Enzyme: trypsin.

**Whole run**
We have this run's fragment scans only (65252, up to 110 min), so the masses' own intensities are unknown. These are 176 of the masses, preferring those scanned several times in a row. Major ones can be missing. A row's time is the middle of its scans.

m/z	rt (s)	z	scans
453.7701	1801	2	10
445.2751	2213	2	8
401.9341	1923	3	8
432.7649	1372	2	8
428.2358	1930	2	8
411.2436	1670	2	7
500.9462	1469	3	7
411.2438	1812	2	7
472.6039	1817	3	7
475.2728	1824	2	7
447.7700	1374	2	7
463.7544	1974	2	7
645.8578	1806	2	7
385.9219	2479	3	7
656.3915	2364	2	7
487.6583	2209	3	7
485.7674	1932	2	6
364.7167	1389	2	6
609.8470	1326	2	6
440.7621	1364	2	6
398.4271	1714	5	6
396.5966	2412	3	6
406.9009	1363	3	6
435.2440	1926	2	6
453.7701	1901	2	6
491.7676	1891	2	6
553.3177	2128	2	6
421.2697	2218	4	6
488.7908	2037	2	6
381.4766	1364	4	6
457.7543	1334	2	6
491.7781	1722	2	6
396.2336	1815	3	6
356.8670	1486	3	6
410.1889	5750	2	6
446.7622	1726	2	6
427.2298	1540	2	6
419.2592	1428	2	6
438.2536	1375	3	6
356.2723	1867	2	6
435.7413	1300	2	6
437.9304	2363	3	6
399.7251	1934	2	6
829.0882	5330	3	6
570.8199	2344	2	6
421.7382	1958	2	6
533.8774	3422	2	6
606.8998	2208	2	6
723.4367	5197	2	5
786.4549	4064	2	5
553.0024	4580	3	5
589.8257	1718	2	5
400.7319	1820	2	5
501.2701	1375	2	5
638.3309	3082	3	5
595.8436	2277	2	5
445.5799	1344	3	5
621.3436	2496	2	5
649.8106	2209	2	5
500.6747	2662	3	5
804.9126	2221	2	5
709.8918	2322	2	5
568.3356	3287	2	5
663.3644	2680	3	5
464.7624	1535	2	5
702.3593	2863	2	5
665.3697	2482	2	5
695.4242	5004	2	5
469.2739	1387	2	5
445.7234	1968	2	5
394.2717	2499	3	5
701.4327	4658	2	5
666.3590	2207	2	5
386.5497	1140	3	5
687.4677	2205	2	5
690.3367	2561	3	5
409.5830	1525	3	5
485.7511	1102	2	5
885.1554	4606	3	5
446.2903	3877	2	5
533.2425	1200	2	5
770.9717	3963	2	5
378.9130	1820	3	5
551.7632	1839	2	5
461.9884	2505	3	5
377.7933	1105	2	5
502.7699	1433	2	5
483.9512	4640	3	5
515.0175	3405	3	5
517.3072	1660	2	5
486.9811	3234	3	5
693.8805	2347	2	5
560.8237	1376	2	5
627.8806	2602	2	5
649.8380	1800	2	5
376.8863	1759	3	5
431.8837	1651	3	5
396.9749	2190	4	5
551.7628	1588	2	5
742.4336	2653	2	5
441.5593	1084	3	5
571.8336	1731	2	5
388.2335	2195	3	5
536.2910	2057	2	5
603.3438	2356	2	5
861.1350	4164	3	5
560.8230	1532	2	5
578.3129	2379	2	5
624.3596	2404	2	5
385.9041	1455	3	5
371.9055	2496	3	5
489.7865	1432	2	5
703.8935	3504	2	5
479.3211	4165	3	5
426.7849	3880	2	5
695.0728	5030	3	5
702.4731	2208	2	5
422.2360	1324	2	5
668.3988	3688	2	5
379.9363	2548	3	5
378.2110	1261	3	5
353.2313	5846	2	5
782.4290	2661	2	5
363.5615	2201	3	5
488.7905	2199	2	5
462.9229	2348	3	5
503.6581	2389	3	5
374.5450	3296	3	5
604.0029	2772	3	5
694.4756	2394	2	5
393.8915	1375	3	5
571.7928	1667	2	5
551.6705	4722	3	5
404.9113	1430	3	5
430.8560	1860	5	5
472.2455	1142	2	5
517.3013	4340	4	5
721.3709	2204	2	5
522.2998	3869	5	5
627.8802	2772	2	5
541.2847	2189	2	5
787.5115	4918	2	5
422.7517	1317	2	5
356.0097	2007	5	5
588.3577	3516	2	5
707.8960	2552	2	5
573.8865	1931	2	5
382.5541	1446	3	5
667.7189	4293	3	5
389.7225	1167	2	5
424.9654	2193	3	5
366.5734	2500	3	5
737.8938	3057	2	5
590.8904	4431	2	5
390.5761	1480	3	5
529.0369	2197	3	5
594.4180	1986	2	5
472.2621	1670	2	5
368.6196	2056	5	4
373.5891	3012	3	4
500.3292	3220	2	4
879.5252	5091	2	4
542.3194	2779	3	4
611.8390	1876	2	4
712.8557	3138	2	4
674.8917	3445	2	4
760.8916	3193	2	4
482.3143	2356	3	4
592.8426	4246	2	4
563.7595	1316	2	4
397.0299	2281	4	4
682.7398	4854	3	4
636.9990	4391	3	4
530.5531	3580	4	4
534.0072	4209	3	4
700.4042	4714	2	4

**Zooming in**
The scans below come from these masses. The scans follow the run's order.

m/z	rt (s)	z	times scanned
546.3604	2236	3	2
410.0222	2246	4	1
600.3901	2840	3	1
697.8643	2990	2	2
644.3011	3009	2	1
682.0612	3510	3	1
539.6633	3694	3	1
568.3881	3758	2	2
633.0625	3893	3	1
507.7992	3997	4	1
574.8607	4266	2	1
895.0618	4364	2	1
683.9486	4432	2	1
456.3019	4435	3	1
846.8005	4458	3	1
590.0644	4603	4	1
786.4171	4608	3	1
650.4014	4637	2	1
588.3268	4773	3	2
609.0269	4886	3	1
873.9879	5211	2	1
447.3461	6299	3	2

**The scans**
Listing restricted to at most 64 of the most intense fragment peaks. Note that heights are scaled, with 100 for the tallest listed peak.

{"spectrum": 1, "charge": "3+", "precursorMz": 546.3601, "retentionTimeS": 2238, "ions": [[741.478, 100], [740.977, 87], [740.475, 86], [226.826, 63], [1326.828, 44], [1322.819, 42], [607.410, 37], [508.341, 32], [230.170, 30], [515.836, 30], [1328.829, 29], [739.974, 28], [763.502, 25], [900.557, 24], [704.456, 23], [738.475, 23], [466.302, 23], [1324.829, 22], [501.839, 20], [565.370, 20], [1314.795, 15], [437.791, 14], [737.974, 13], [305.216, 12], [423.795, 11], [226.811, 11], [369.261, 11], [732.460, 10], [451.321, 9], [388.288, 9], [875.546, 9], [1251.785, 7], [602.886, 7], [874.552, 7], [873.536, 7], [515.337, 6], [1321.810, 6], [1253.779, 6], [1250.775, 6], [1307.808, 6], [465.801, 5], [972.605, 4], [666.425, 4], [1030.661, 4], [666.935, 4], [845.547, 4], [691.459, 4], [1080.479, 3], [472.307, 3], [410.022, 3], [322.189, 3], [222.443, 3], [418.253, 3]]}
Assignments: 451.321: y1 +K[+304.2071], 508.341: y2 +G, 607.410: y3 +V, 763.502: y5 +GV, 900.557: y6 +H, 369.261: b1++ +[+304.2071]-K[+304.2071], 437.791: b2++ +H, 466.302: b3++ +G, 1030.661: b4 +V, 515.836: b4++, 565.370: b5++ +V, 305.216: intact tag
Best hit: [+304.2071]-K[+304.2071]HGVVGK[+304.2071], probability 99%

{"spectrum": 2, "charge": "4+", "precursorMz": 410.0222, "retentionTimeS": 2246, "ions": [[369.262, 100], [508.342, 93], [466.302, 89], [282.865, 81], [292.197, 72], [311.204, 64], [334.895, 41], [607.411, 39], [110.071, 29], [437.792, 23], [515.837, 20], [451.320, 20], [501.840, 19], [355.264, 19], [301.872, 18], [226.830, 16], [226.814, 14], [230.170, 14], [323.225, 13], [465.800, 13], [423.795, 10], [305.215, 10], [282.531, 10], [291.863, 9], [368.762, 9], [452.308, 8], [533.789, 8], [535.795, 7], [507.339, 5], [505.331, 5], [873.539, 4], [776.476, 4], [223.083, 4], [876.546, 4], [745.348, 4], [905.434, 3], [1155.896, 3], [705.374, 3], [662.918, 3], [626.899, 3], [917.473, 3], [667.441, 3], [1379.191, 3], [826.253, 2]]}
Same neutral mass as scan 1, at another charge and at about the same time. Shared peaks include that scan's b1++, b2++, b3++, b4++, y1, y2 and y3.
Assignments: 451.320: y1 +K[+304.2071], 508.342: y2 +G, 607.411: y3 +V, 369.262: b1++ +[+304.2071]-K[+304.2071], 437.792: b2++ +H, 292.197: b2+++, 466.302: b3++ +G, 311.204: b3+++, 515.837: b4++ +V, 110.071: immonium H, 305.215: intact tag
Best hit: [+304.2071]-K[+304.2071]HGVVGK[+304.2071], probability 98%

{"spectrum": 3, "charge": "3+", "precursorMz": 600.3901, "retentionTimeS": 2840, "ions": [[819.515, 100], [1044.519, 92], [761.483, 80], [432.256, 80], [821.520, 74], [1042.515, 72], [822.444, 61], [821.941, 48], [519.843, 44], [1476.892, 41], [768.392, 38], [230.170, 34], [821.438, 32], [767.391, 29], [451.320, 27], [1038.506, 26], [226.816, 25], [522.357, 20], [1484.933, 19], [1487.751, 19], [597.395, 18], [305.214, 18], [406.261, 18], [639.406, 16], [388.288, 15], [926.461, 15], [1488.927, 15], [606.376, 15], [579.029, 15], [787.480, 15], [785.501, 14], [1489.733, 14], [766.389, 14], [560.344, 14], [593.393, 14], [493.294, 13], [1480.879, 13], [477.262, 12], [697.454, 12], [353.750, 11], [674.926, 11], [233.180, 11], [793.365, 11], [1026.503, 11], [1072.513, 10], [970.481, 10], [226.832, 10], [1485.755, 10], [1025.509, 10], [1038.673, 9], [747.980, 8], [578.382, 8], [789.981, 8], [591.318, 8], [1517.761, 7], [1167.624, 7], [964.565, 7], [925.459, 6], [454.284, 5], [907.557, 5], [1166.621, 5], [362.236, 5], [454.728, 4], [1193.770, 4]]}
Assignments: 451.320: y1 +K[+304.2071], 522.357: y2 +A, 593.393: y3 +A, 761.483: y5 +PA, 597.395: y6++ +K[+304.2071], 697.454: y8++ +SI, 406.261: b1 +[+304.2071]-T, 493.294: b2 +S, 606.376: b3 +I, 1038.673: b4 +K[+304.2071], 519.843: b4++, 639.406: b7++ +PAA, 674.926: b8++ +A, 578.382: a3, 305.214: intact tag
Best hit: [+304.2071]-TSIK[+304.2071]PAAAK[+304.2071], probability 99%

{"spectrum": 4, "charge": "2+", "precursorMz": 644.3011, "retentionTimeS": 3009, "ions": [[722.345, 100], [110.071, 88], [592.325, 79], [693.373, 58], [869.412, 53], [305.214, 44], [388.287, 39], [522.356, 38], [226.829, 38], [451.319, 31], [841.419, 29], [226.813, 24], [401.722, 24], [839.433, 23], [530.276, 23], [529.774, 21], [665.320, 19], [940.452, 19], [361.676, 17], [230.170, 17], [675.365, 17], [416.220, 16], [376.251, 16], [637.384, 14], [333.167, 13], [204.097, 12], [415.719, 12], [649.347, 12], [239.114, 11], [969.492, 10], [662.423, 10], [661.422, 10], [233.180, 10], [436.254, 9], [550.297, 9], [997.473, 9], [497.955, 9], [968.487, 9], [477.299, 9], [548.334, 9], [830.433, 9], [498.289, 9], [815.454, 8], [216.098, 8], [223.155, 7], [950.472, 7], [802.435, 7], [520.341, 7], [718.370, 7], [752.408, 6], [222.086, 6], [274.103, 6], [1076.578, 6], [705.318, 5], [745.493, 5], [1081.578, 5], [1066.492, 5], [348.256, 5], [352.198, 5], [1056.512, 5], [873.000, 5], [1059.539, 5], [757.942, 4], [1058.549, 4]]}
Assignments: 204.097: y2 +QG, 436.254: b1 +[+304.2071]-M, 550.297: b2 +N, 665.320: b3 +D, 722.345: b4 +G, 869.412: b5 +F, 940.452: b6 +A, 997.473: b7 +G, 274.103: y3-NH3, 705.318: b4-NH3, 1066.492: b8-H2O, 841.419: a5, 216.098: internal-AGS, 305.214: intact tag
Best hit: [+304.2071]-MNDGFAGSQG, probability 99%
Likely co-fragmented peptide: [+304.2071]-ATDTHLDK[+304.2071]IESDDAK[+304.2071], 4+, precursor 643.61. Ions: 451.319: y1, 477.299: b2, 522.356: y2, 592.325: b3, 637.384: y3, 693.373: b4, 752.408: y4, 830.433: b5, 968.487: y6, 1058.549: b7

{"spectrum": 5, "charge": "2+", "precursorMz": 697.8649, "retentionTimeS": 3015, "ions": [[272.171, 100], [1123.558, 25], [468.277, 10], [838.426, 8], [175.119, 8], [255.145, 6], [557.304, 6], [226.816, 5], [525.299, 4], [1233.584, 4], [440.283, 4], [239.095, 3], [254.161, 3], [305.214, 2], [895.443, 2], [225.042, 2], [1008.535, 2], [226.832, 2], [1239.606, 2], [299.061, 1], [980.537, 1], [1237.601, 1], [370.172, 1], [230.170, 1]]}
Assignments: 175.119: y1 +R, 272.171: y2 +P, 557.304: y5 +GLD, 468.277: b1 +[+304.2071]-Y, 525.299: b2 +G, 838.426: b5 +PTD, 895.443: b6 +G, 1008.535: b7 +L, 1123.558: b8 +D, 254.161: y2-H2O, 255.145: y2-NH3, 370.172: y3-NH3, 440.283: a1, 980.537: a7, 305.214: intact tag
Best hit: [+304.2071]-YGPTDGLDPR, probability 99%

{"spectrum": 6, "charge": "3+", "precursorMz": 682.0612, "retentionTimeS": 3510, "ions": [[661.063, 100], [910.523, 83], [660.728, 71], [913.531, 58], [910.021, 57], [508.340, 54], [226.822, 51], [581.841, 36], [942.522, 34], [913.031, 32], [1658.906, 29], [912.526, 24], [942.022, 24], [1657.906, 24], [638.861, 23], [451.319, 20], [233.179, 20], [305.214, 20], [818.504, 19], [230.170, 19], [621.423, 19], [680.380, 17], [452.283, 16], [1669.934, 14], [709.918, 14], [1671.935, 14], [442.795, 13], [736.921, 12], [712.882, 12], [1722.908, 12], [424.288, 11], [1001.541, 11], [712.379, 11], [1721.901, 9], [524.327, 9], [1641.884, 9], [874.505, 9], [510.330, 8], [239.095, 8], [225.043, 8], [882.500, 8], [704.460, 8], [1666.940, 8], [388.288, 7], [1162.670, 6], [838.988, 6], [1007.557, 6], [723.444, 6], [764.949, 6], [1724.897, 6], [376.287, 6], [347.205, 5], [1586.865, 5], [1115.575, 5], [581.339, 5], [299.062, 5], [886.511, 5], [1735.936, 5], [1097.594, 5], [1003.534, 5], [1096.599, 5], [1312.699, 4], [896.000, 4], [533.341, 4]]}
Assignments: 451.319: y1 +K[+304.2071], 508.340: y2 +G, 621.423: y3 +I, 882.500: y5 +NM[+15.9949], 452.283: b1 +[+304.2071]-F, 442.795: b2++ +K[+304.2071], 524.327: b3++ +Y, 1162.670: b4 +D, 581.841: b4++, 638.861: b5++ +N, 712.379: b6++ +M[+15.9949], 704.460: y4-CH4SO, 818.504: y5-CH4SO, 1096.599: y7-CH4SO, 424.288: a1, 660.728: prec-CH4SO+++, 305.214: intact tag, 661.063: prec-CH4SO+++ isotope, 712.882: b6++ isotope, 1097.594: y7-CH4SO isotope
Best hit: [+304.2071]-FK[+304.2071]YDNM[+15.9949]IGK[+304.2071], probability 99%

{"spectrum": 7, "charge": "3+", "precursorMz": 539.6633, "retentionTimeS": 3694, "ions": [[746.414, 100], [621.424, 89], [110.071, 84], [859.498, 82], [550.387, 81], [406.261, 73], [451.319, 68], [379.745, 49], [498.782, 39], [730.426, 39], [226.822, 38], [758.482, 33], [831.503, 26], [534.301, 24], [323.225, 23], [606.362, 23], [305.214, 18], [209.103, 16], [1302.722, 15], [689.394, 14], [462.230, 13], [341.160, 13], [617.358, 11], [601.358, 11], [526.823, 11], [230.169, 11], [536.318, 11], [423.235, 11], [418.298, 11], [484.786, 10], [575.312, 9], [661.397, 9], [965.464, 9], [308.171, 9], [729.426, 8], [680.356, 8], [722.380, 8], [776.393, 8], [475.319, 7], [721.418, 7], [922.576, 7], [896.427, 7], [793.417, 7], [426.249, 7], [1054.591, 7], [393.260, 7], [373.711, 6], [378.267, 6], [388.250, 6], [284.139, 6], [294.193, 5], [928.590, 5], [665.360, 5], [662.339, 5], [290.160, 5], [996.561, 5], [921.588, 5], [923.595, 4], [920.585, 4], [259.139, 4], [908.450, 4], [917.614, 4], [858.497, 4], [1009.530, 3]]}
Assignments: 451.319: y1 +K[+304.2071], 550.387: y2 +V, 621.424: y3 +A, 758.482: y4 +H, 379.745: y4++, 928.590: y6 +GI, 606.362: y8++ +PW, 406.261: b1 +[+304.2071]-T, 689.394: b3 +PW, 746.414: b4 +G, 859.498: b5 +I, 996.561: b6 +H, 498.782: b6++, 534.301: b7++ +A, 378.267: a1, 475.319: a2, 661.397: a3, 831.503: a5, 209.103: internal-HA, 284.139: internal-PW, 308.171: internal-GIH, 341.160: internal-PWG, 662.339: internal-PWGIHA, 110.071: immonium H, 305.214: intact tag
Best hit: [+304.2071]-TPWGIHAVK[+304.2071], probability 99%

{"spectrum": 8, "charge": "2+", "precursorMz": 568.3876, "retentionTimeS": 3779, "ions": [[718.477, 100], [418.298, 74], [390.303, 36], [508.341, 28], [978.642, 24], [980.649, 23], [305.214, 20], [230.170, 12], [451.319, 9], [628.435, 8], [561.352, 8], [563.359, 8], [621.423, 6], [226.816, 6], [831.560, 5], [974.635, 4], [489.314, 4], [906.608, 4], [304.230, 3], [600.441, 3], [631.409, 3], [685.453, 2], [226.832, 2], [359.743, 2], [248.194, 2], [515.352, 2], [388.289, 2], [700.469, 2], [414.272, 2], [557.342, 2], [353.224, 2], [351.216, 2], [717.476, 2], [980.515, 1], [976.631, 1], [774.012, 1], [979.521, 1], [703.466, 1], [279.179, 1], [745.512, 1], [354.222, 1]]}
Assignments: none made
Best hit: unidentified

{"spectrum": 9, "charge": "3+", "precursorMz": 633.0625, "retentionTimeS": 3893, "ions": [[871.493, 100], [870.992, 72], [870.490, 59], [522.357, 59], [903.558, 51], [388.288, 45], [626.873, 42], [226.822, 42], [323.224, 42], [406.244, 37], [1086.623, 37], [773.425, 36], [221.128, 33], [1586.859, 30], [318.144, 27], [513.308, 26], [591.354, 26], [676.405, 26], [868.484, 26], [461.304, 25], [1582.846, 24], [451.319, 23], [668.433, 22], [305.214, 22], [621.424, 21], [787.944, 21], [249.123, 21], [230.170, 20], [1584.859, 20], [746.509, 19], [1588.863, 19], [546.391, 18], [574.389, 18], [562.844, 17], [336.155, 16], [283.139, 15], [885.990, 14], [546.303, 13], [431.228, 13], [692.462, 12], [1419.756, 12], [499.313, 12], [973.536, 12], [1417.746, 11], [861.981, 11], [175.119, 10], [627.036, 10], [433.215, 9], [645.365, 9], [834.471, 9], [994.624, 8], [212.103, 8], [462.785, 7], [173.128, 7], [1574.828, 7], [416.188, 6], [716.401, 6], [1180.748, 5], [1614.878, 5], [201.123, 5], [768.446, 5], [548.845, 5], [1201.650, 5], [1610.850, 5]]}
Assignments: 451.319: y1 +K[+304.2071], 522.357: y2 +A, 621.424: y3 +V, 692.462: y4 +A, 903.558: y6 +PN, 668.433: y7++ +K[+304.2071], 249.123: b2 +TF, 336.155: b3 +S, 994.624: b6 +IIK[+304.2071], 318.144: b3-H2O, 431.228: b4-H2O, 221.128: a2, 283.139: internal-PNA, 746.509: internal-SIIK[+304.2071], 305.214: intact tag
Best hit: TFSIIK[+304.2071]PNAVAK[+304.2071], probability 99%

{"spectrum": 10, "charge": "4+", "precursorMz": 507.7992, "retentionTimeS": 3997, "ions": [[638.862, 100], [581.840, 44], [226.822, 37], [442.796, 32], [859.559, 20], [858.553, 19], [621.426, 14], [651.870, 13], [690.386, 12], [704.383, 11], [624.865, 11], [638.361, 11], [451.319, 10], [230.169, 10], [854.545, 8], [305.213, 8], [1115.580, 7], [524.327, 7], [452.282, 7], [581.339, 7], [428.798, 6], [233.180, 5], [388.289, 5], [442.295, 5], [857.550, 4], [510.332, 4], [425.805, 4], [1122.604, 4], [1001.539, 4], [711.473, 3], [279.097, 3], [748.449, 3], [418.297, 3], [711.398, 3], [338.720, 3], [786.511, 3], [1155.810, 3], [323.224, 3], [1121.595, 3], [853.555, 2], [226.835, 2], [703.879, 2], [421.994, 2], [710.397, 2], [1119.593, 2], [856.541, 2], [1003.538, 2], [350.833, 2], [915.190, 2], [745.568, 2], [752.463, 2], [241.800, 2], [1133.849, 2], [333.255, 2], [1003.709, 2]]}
Against scan 6, this peptide measures about 15.99 Da lighter. Shared peaks include scan 6's b1, b2++, b3++, b4++, b5++, y1 and y3. Shifted by that mass, divided by the ion's charge: that scan's b6++ to 704.383.
Assignments: 451.319: y1 +K[+304.2071], 621.426: y3 +IG, 752.463: y4 +M, 452.282: b1 +[+304.2071]-F, 442.796: b2++ +K[+304.2071], 524.327: b3++ +Y, 581.840: b4++ +D, 638.862: b5++ +N, 704.383: b6++ +M, 279.097: internal-YD, 711.398: internal-K[+304.2071]YD, 305.213: intact tag
Best hit: [+304.2071]-FK[+304.2071]YDNMIGK[+304.2071], probability 99%

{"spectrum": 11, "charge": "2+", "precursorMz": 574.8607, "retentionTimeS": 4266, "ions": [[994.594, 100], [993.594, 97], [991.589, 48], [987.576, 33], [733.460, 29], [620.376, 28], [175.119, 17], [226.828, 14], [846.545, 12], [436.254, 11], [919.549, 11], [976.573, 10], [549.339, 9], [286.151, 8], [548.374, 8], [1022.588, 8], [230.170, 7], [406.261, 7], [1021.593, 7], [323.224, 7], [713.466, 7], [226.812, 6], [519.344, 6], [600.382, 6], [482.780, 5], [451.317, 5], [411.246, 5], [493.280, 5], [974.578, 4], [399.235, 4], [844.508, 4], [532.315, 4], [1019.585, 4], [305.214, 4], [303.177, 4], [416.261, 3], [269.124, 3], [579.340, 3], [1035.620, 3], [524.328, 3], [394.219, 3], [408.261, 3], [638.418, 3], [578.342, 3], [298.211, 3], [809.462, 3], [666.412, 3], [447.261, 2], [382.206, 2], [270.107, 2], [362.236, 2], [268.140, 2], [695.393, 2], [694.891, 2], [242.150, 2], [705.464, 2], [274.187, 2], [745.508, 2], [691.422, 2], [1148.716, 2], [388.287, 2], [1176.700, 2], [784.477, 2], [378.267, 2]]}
Assignments: 175.119: y1 +R, 303.177: y2 +Q, 416.261: y3 +I, 600.382: y5 +AL, 713.466: y6 +I, 436.254: b1 +[+304.2071]-M, 549.339: b2 +I, 620.376: b3 +A, 733.460: b4 +L, 846.545: b5 +I, 286.151: y2-NH3, 399.235: y3-NH3, 408.261: a1, 705.464: a4, 1148.716: prec, 298.211: internal-IAL, 305.214: intact tag
Best hit: [+304.2071]-MIALIQR, probability 99%

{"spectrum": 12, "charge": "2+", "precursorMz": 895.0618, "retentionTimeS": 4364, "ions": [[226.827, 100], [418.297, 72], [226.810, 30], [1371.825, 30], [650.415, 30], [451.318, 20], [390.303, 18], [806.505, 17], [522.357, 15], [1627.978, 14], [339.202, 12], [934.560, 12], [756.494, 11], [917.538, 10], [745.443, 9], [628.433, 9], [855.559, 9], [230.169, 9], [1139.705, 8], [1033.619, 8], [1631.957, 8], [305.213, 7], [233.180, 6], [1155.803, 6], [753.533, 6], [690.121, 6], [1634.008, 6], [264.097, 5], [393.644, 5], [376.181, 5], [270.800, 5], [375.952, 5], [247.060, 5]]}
Assignments: 451.318: y1 +K[+304.2071], 522.357: y2 +A, 650.415: y4 +GA, 806.505: y6 +GV, 934.560: y7 +Q, 1371.825: y11, 418.297: b1 +[+304.2071]-L, 628.433: b3 +PI, 756.494: b4 +Q, 855.559: b5 +V, 1139.705: b8 +QGV, 917.538: y7-NH3, 390.303: a1, 339.202: internal-PIQ, 305.213: intact tag
Best hit: [+304.2071]-LPIQVQGVGAAK[+304.2071], probability 99%

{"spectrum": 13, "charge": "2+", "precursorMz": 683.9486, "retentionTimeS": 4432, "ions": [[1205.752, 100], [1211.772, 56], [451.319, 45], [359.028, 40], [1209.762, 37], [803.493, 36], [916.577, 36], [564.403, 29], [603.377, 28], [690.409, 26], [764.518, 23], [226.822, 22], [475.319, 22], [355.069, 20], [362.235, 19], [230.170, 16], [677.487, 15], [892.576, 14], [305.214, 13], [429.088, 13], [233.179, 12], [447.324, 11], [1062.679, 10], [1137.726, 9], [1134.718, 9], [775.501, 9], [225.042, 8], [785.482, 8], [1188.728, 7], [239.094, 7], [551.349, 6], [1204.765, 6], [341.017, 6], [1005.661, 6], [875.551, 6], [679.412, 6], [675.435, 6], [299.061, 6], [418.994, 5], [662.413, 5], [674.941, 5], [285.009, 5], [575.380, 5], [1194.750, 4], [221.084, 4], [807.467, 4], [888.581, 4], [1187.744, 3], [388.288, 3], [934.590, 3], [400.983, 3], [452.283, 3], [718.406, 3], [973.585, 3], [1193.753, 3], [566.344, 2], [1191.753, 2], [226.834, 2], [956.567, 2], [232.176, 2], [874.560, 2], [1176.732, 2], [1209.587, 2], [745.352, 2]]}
Assignments: 451.319: y1 +K[+304.2071], 564.403: y2 +L, 677.487: y3 +L, 764.518: y4 +S, 892.576: y5 +Q, 1005.661: y6 +I, 362.235: b1 +[+304.2071]-G, 475.319: b2 +I, 603.377: b3 +Q, 690.409: b4 +S, 803.493: b5 +L, 916.577: b6 +L, 874.560: y5-H2O, 875.551: y5-NH3, 785.482: b5-H2O, 447.324: a2, 575.380: a3, 662.413: a4, 775.501: a5, 888.581: a6, 674.941: prec-H2O++, 675.435: prec-NH3++, 305.214: intact tag
Best hit: [+304.2071]-GIQSLLK[+304.2071], probability 99%

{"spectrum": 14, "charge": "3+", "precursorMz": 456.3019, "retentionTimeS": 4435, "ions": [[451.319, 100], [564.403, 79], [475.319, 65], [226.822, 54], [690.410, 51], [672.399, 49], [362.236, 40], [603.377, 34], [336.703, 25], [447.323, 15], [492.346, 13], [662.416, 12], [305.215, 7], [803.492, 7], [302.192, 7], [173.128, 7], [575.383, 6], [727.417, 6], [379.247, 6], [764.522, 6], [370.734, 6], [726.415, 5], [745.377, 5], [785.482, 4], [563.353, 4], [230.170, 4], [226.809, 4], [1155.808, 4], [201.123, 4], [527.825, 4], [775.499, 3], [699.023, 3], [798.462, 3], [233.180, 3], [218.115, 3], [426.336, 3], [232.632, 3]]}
The same neutral mass as scan 13, in a different charge state and at about the same time. Recurring here: scan 13's b1, b2, b3, b4, b5, y1, y2 and y4.
Assignments: 451.319: y1 +K[+304.2071], 564.403: y2 +L, 764.522: y4 +SL, 362.236: b1 +[+304.2071]-G, 475.319: b2 +I, 603.377: b3 +Q, 690.410: b4 +S, 803.492: b5 +L, 672.399: b4-H2O, 785.482: b5-H2O, 447.323: a2, 575.383: a3, 662.416: a4, 775.499: a5, 173.128: internal-SL-CO, 201.123: internal-SL, 305.215: intact tag
Best hit: [+304.2071]-GIQSLLK[+304.2071], probability 99%

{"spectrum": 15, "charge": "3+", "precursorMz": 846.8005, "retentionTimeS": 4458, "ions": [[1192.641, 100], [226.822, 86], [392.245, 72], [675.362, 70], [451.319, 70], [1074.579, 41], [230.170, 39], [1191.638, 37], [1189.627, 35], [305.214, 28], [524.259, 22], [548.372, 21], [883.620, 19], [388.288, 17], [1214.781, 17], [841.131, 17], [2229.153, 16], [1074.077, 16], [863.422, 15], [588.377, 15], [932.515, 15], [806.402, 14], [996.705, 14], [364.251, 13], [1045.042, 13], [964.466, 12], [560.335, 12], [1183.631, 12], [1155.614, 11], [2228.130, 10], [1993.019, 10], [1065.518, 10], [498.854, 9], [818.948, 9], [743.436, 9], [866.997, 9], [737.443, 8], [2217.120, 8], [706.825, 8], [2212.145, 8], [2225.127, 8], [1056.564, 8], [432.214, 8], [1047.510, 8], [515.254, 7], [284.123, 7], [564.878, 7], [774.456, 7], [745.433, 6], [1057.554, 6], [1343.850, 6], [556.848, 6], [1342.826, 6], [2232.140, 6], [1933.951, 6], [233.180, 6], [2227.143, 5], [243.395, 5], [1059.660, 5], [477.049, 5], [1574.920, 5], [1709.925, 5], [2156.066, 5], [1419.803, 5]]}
Assignments: 451.319: y1 +K[+304.2071], 883.620: y2 +K[+304.2071], 996.705: y3 +L, 498.854: y3++, 1214.781: y5 +SM, 1342.826: y6 +Q, 737.443: y7++ +M, 1574.920: y8 +T, 866.997: y10++ +GT, 932.515: y11++ +M, 1074.077: y14++ +PAD, 392.245: b1 +[+304.2071]-S, 560.335: b3 +PA, 675.362: b4 +D, 806.402: b5 +M, 863.422: b6 +G, 964.466: b7 +T, 1065.518: b8 +T, 1047.510: b8-H2O, 364.251: a1, 841.131: prec-NH3+++, 284.123: internal-PAD, 305.214: intact tag
Best hit: [+304.2071]-SPADMGTTMQSMLK[+304.2071]K[+304.2071], probability 99%

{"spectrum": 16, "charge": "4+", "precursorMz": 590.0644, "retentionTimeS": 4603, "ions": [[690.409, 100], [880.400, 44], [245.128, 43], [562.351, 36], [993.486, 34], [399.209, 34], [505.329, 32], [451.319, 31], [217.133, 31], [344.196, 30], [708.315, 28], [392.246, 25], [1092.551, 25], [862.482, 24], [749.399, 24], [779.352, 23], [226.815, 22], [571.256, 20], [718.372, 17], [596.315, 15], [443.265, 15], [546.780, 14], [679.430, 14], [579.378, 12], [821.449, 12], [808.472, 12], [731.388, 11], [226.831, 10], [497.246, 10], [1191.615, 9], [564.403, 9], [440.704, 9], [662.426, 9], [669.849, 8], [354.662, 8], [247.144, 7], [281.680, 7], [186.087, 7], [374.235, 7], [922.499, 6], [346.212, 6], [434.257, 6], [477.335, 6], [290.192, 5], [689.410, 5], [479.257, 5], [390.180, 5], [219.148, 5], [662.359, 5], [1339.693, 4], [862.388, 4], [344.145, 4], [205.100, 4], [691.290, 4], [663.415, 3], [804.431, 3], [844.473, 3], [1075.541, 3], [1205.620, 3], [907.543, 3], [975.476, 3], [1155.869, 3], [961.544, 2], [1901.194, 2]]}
Assignments: 399.209: y3 +HSR, 571.256: y5 +GD, 708.315: y6 +H, 354.662: y6++, 779.352: y7 +A, 390.180: y7++, 880.400: y8 +T, 440.704: y8++, 993.486: y9 +L, 497.246: y9++, 1092.551: y10 +V, 546.780: y10++, 1191.615: y11 +V, 596.315: y11++, 669.849: y12++ +F, 718.372: y13++ +P, 479.257: y13+++, 392.246: b1 +[+304.2071]-S, 505.329: b2 +L, 562.351: b3 +G, 690.409: b4 +Q, 821.449: b5 +M, 922.499: b6 +T, 691.290: y6-NH3, 862.388: y8-H2O, 975.476: y9-H2O, 477.335: a2, 186.087: internal-GQ, 217.133: internal-PF-CO, 219.148: internal-FV-CO, 245.128: internal-PF, 247.144: internal-FV, 344.196: internal-PFV, 346.212: internal-FVV, 443.265: internal-PFVV
Best hit: [+304.2071]-SLGQMTPFVVLTAHGDHSR, probability 99%

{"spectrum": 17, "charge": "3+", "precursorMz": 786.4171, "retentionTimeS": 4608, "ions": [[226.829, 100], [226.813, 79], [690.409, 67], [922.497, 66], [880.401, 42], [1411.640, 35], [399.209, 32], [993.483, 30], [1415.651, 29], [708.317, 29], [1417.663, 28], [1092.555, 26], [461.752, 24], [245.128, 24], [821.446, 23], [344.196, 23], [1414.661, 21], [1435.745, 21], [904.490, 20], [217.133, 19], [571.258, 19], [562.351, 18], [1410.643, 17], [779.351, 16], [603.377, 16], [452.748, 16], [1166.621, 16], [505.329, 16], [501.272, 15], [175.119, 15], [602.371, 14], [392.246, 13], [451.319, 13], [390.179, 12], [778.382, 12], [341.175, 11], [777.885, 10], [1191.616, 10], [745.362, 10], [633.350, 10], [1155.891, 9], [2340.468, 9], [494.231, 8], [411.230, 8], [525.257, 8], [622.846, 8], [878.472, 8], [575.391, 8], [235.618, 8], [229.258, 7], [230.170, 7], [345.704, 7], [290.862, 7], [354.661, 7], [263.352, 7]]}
The same neutral mass as scan 16, at another charge and at about the same time. Shared peaks include that scan's y6, y6++, y7, y7++, y8, y9, y10 and y11.
Assignments: 175.119: y1 +R, 399.209: y3 +HS, 571.258: y5 +GD, 708.317: y6 +H, 354.661: y6++, 779.351: y7 +A, 390.179: y7++, 880.401: y8 +T, 993.483: y9 +L, 1092.555: y10 +V, 1191.616: y11 +V, 1435.745: y13 +PF, 392.246: b1 +[+304.2071]-S, 505.329: b2 +L, 562.351: b3 +G, 690.409: b4 +Q, 821.446: b5 +M, 922.497: b6 +T, 1166.621: b8 +PF, 904.490: b6-H2O, 217.133: internal-PF-CO, 245.128: internal-PF, 344.196: internal-PFV
Best hit: [+304.2071]-SLGQMTPFVVLTAHGDHSR, probability 99%

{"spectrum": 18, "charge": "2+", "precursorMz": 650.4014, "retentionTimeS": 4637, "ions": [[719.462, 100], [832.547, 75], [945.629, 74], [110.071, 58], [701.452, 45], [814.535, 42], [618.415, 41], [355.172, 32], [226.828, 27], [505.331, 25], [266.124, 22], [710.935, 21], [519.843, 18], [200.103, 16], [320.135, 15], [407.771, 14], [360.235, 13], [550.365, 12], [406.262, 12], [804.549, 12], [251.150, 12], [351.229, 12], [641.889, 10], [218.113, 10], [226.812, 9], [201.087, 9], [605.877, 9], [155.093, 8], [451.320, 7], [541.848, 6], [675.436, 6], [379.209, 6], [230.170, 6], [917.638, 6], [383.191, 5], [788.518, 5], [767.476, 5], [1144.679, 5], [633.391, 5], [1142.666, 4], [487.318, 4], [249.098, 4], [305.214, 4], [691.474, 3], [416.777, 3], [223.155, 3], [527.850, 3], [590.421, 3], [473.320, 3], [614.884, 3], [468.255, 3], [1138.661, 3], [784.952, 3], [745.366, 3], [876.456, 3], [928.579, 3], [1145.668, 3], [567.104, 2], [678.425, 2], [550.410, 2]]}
Assignments: 218.113: y2 +QA, 355.172: y3 +H, 468.255: y4 +L, 406.262: b1 +[+304.2071]-T, 505.331: b2 +V, 618.415: b3 +L, 719.462: b4 +T, 832.547: b5 +I, 945.629: b6 +L, 541.848: b7++ +H, 605.877: b8++ +Q, 200.103: y2-H2O, 201.087: y2-NH3, 487.318: b2-H2O, 701.452: b4-H2O, 814.535: b5-H2O, 590.421: a3, 804.549: a5, 917.638: a6, 641.889: prec-NH3++, 223.155: internal-LH-CO, 251.150: internal-LH, 266.124: internal-HQ, 379.209: internal-LHQ, 110.071: immonium H, 305.214: intact tag
Best hit: [+304.2071]-TVLTILHQA, probability 99%

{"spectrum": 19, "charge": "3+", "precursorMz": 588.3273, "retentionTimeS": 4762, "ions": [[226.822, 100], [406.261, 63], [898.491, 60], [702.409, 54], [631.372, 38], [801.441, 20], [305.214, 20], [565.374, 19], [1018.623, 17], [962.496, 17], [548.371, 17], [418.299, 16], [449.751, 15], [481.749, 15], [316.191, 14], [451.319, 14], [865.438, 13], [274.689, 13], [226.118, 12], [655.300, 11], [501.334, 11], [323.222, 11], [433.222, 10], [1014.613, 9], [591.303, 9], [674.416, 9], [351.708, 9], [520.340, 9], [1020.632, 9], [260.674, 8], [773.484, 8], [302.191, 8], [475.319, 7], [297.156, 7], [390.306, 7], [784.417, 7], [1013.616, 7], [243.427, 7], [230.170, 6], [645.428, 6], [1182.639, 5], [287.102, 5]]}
Assignments: 655.300: y4, 865.438: y6 +PI, 433.222: y6++, 962.496: y7 +P, 481.749: y7++, 406.261: b1 +[+304.2071]-T, 631.372: b3 +PQ, 702.409: b4 +A, 591.303: y4-CH4SO, 801.441: y6-CH4SO, 898.491: y7-CH4SO, 449.751: y7-CH4SO++, 475.319: a2, 674.416: a4, 297.156: internal-PQA, 305.214: intact tag
Best hit: [+304.2071]-TPQAVPPIWFM[+15.9949]R, probability 99%

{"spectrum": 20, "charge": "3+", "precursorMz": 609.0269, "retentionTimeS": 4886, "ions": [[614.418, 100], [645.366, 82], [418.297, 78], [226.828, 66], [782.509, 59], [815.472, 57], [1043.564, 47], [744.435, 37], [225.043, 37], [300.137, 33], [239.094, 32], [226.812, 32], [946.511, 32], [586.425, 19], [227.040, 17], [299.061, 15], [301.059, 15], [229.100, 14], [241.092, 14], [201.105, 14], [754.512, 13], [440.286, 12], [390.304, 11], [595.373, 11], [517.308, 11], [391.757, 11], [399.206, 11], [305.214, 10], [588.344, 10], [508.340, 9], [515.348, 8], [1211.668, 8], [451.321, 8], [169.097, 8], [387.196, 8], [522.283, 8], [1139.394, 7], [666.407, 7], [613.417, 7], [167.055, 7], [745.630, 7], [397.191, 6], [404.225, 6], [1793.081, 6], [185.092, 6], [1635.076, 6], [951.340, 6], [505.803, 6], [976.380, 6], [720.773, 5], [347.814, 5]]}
Assignments: 404.225: y3 +QTR, 517.308: y4 +I, 588.344: y5 +A, 645.366: y6 +G, 744.435: y7 +V, 815.472: y8 +A, 946.511: y9 +M, 1043.564: y10 +P, 522.283: y10++, 418.297: b1 +[+304.2071]-L, 515.348: b2 +P, 614.418: b3 +V, 782.509: b5 +PA, 387.196: y3-NH3, 390.304: a1, 586.425: a3, 754.512: a5, 169.097: internal-PA, 201.105: internal-PM-CO, 229.100: internal-PM, 300.137: internal-APM, 397.191: internal-PAPM, 399.206: internal-PMAV, 305.214: intact tag
Best hit: [+304.2071]-LPVPAPMAVGAIQTR, probability 99%

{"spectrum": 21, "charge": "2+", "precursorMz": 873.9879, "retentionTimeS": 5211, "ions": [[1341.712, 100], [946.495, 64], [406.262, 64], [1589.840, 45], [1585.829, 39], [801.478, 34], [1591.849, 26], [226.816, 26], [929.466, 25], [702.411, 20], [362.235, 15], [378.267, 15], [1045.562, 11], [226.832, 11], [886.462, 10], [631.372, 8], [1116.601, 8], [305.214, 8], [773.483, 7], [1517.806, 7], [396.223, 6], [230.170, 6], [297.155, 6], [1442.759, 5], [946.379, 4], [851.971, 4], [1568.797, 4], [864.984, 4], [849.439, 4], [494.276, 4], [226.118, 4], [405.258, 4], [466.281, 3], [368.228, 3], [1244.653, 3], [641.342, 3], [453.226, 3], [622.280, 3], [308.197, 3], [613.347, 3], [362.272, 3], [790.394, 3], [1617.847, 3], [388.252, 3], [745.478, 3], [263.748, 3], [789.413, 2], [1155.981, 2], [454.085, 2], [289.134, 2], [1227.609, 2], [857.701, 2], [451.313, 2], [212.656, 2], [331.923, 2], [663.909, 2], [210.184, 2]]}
Against scan 19, this peptide measures about 16.00 Da lighter. The peaks in common include scan 19's b1, b3 and b4. Shifted by that mass: scan 19's y6 to 849.439, y7 to 946.495.
Assignments: 453.226: y3 +FMR, 849.439: y6 +PIW, 946.495: y7 +P, 1045.562: y8 +V, 1116.601: y9 +A, 1244.653: y10 +Q, 1341.712: y11 +P, 406.262: b1 +[+304.2071]-T, 631.372: b3 +PQ, 702.411: b4 +A, 801.478: b5 +V, 289.134: y2-NH3, 622.280: y4-NH3, 929.466: y7-NH3, 378.267: a1, 773.483: a5, 864.984: prec-H2O++, 226.118: internal-PQ, 297.155: internal-PQA, 308.197: internal-PPI, 396.223: internal-PQAV, 494.276: internal-PPIW, 641.342: internal-PPIWF, 305.214: intact tag
Best hit: [+304.2071]-TPQAVPPIWFMR, probability 99%

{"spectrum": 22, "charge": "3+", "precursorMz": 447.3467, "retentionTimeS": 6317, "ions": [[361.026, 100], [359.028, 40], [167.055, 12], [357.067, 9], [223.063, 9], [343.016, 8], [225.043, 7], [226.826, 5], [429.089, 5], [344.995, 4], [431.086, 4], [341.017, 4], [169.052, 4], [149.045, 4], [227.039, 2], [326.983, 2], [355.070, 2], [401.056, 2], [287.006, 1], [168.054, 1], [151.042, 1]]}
Assignments: none made
Best hit: no confident match

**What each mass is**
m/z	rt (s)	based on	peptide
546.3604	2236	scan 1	[+304.2071]-K[+304.2071]HGVVGK[+304.2071]
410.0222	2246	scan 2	[+304.2071]-K[+304.2071]HGVVGK[+304.2071]
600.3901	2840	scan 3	[+304.2071]-TSIK[+304.2071]PAAAK[+304.2071]
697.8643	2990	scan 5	[+304.2071]-YGPTDGLDPR
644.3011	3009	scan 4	[+304.2071]-MNDGFAGSQG
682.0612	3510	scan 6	[+304.2071]-FK[+304.2071]YDNM[+15.9949]IGK[+304.2071]
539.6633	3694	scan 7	[+304.2071]-TPWGIHAVK[+304.2071]
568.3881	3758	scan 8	unassigned
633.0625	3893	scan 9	TFSIIK[+304.2071]PNAVAK[+304.2071]
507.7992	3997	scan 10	[+304.2071]-FK[+304.2071]YDNMIGK[+304.2071]
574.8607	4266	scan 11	[+304.2071]-MIALIQR
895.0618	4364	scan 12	[+304.2071]-LPIQVQGVGAAK[+304.2071]
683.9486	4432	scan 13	[+304.2071]-GIQSLLK[+304.2071]
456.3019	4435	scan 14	[+304.2071]-GIQSLLK[+304.2071]
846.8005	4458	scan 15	[+304.2071]-SPADMGTTMQSMLK[+304.2071]K[+304.2071]
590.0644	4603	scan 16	[+304.2071]-SLGQMTPFVVLTAHGDHSR
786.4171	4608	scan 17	[+304.2071]-SLGQMTPFVVLTAHGDHSR
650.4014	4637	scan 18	[+304.2071]-TVLTILHQA
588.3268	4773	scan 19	[+304.2071]-TPQAVPPIWFM[+15.9949]R
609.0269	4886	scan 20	[+304.2071]-LPVPAPMAVGAIQTR
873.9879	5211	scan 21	[+304.2071]-TPQAVPPIWFMR
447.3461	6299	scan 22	unassigned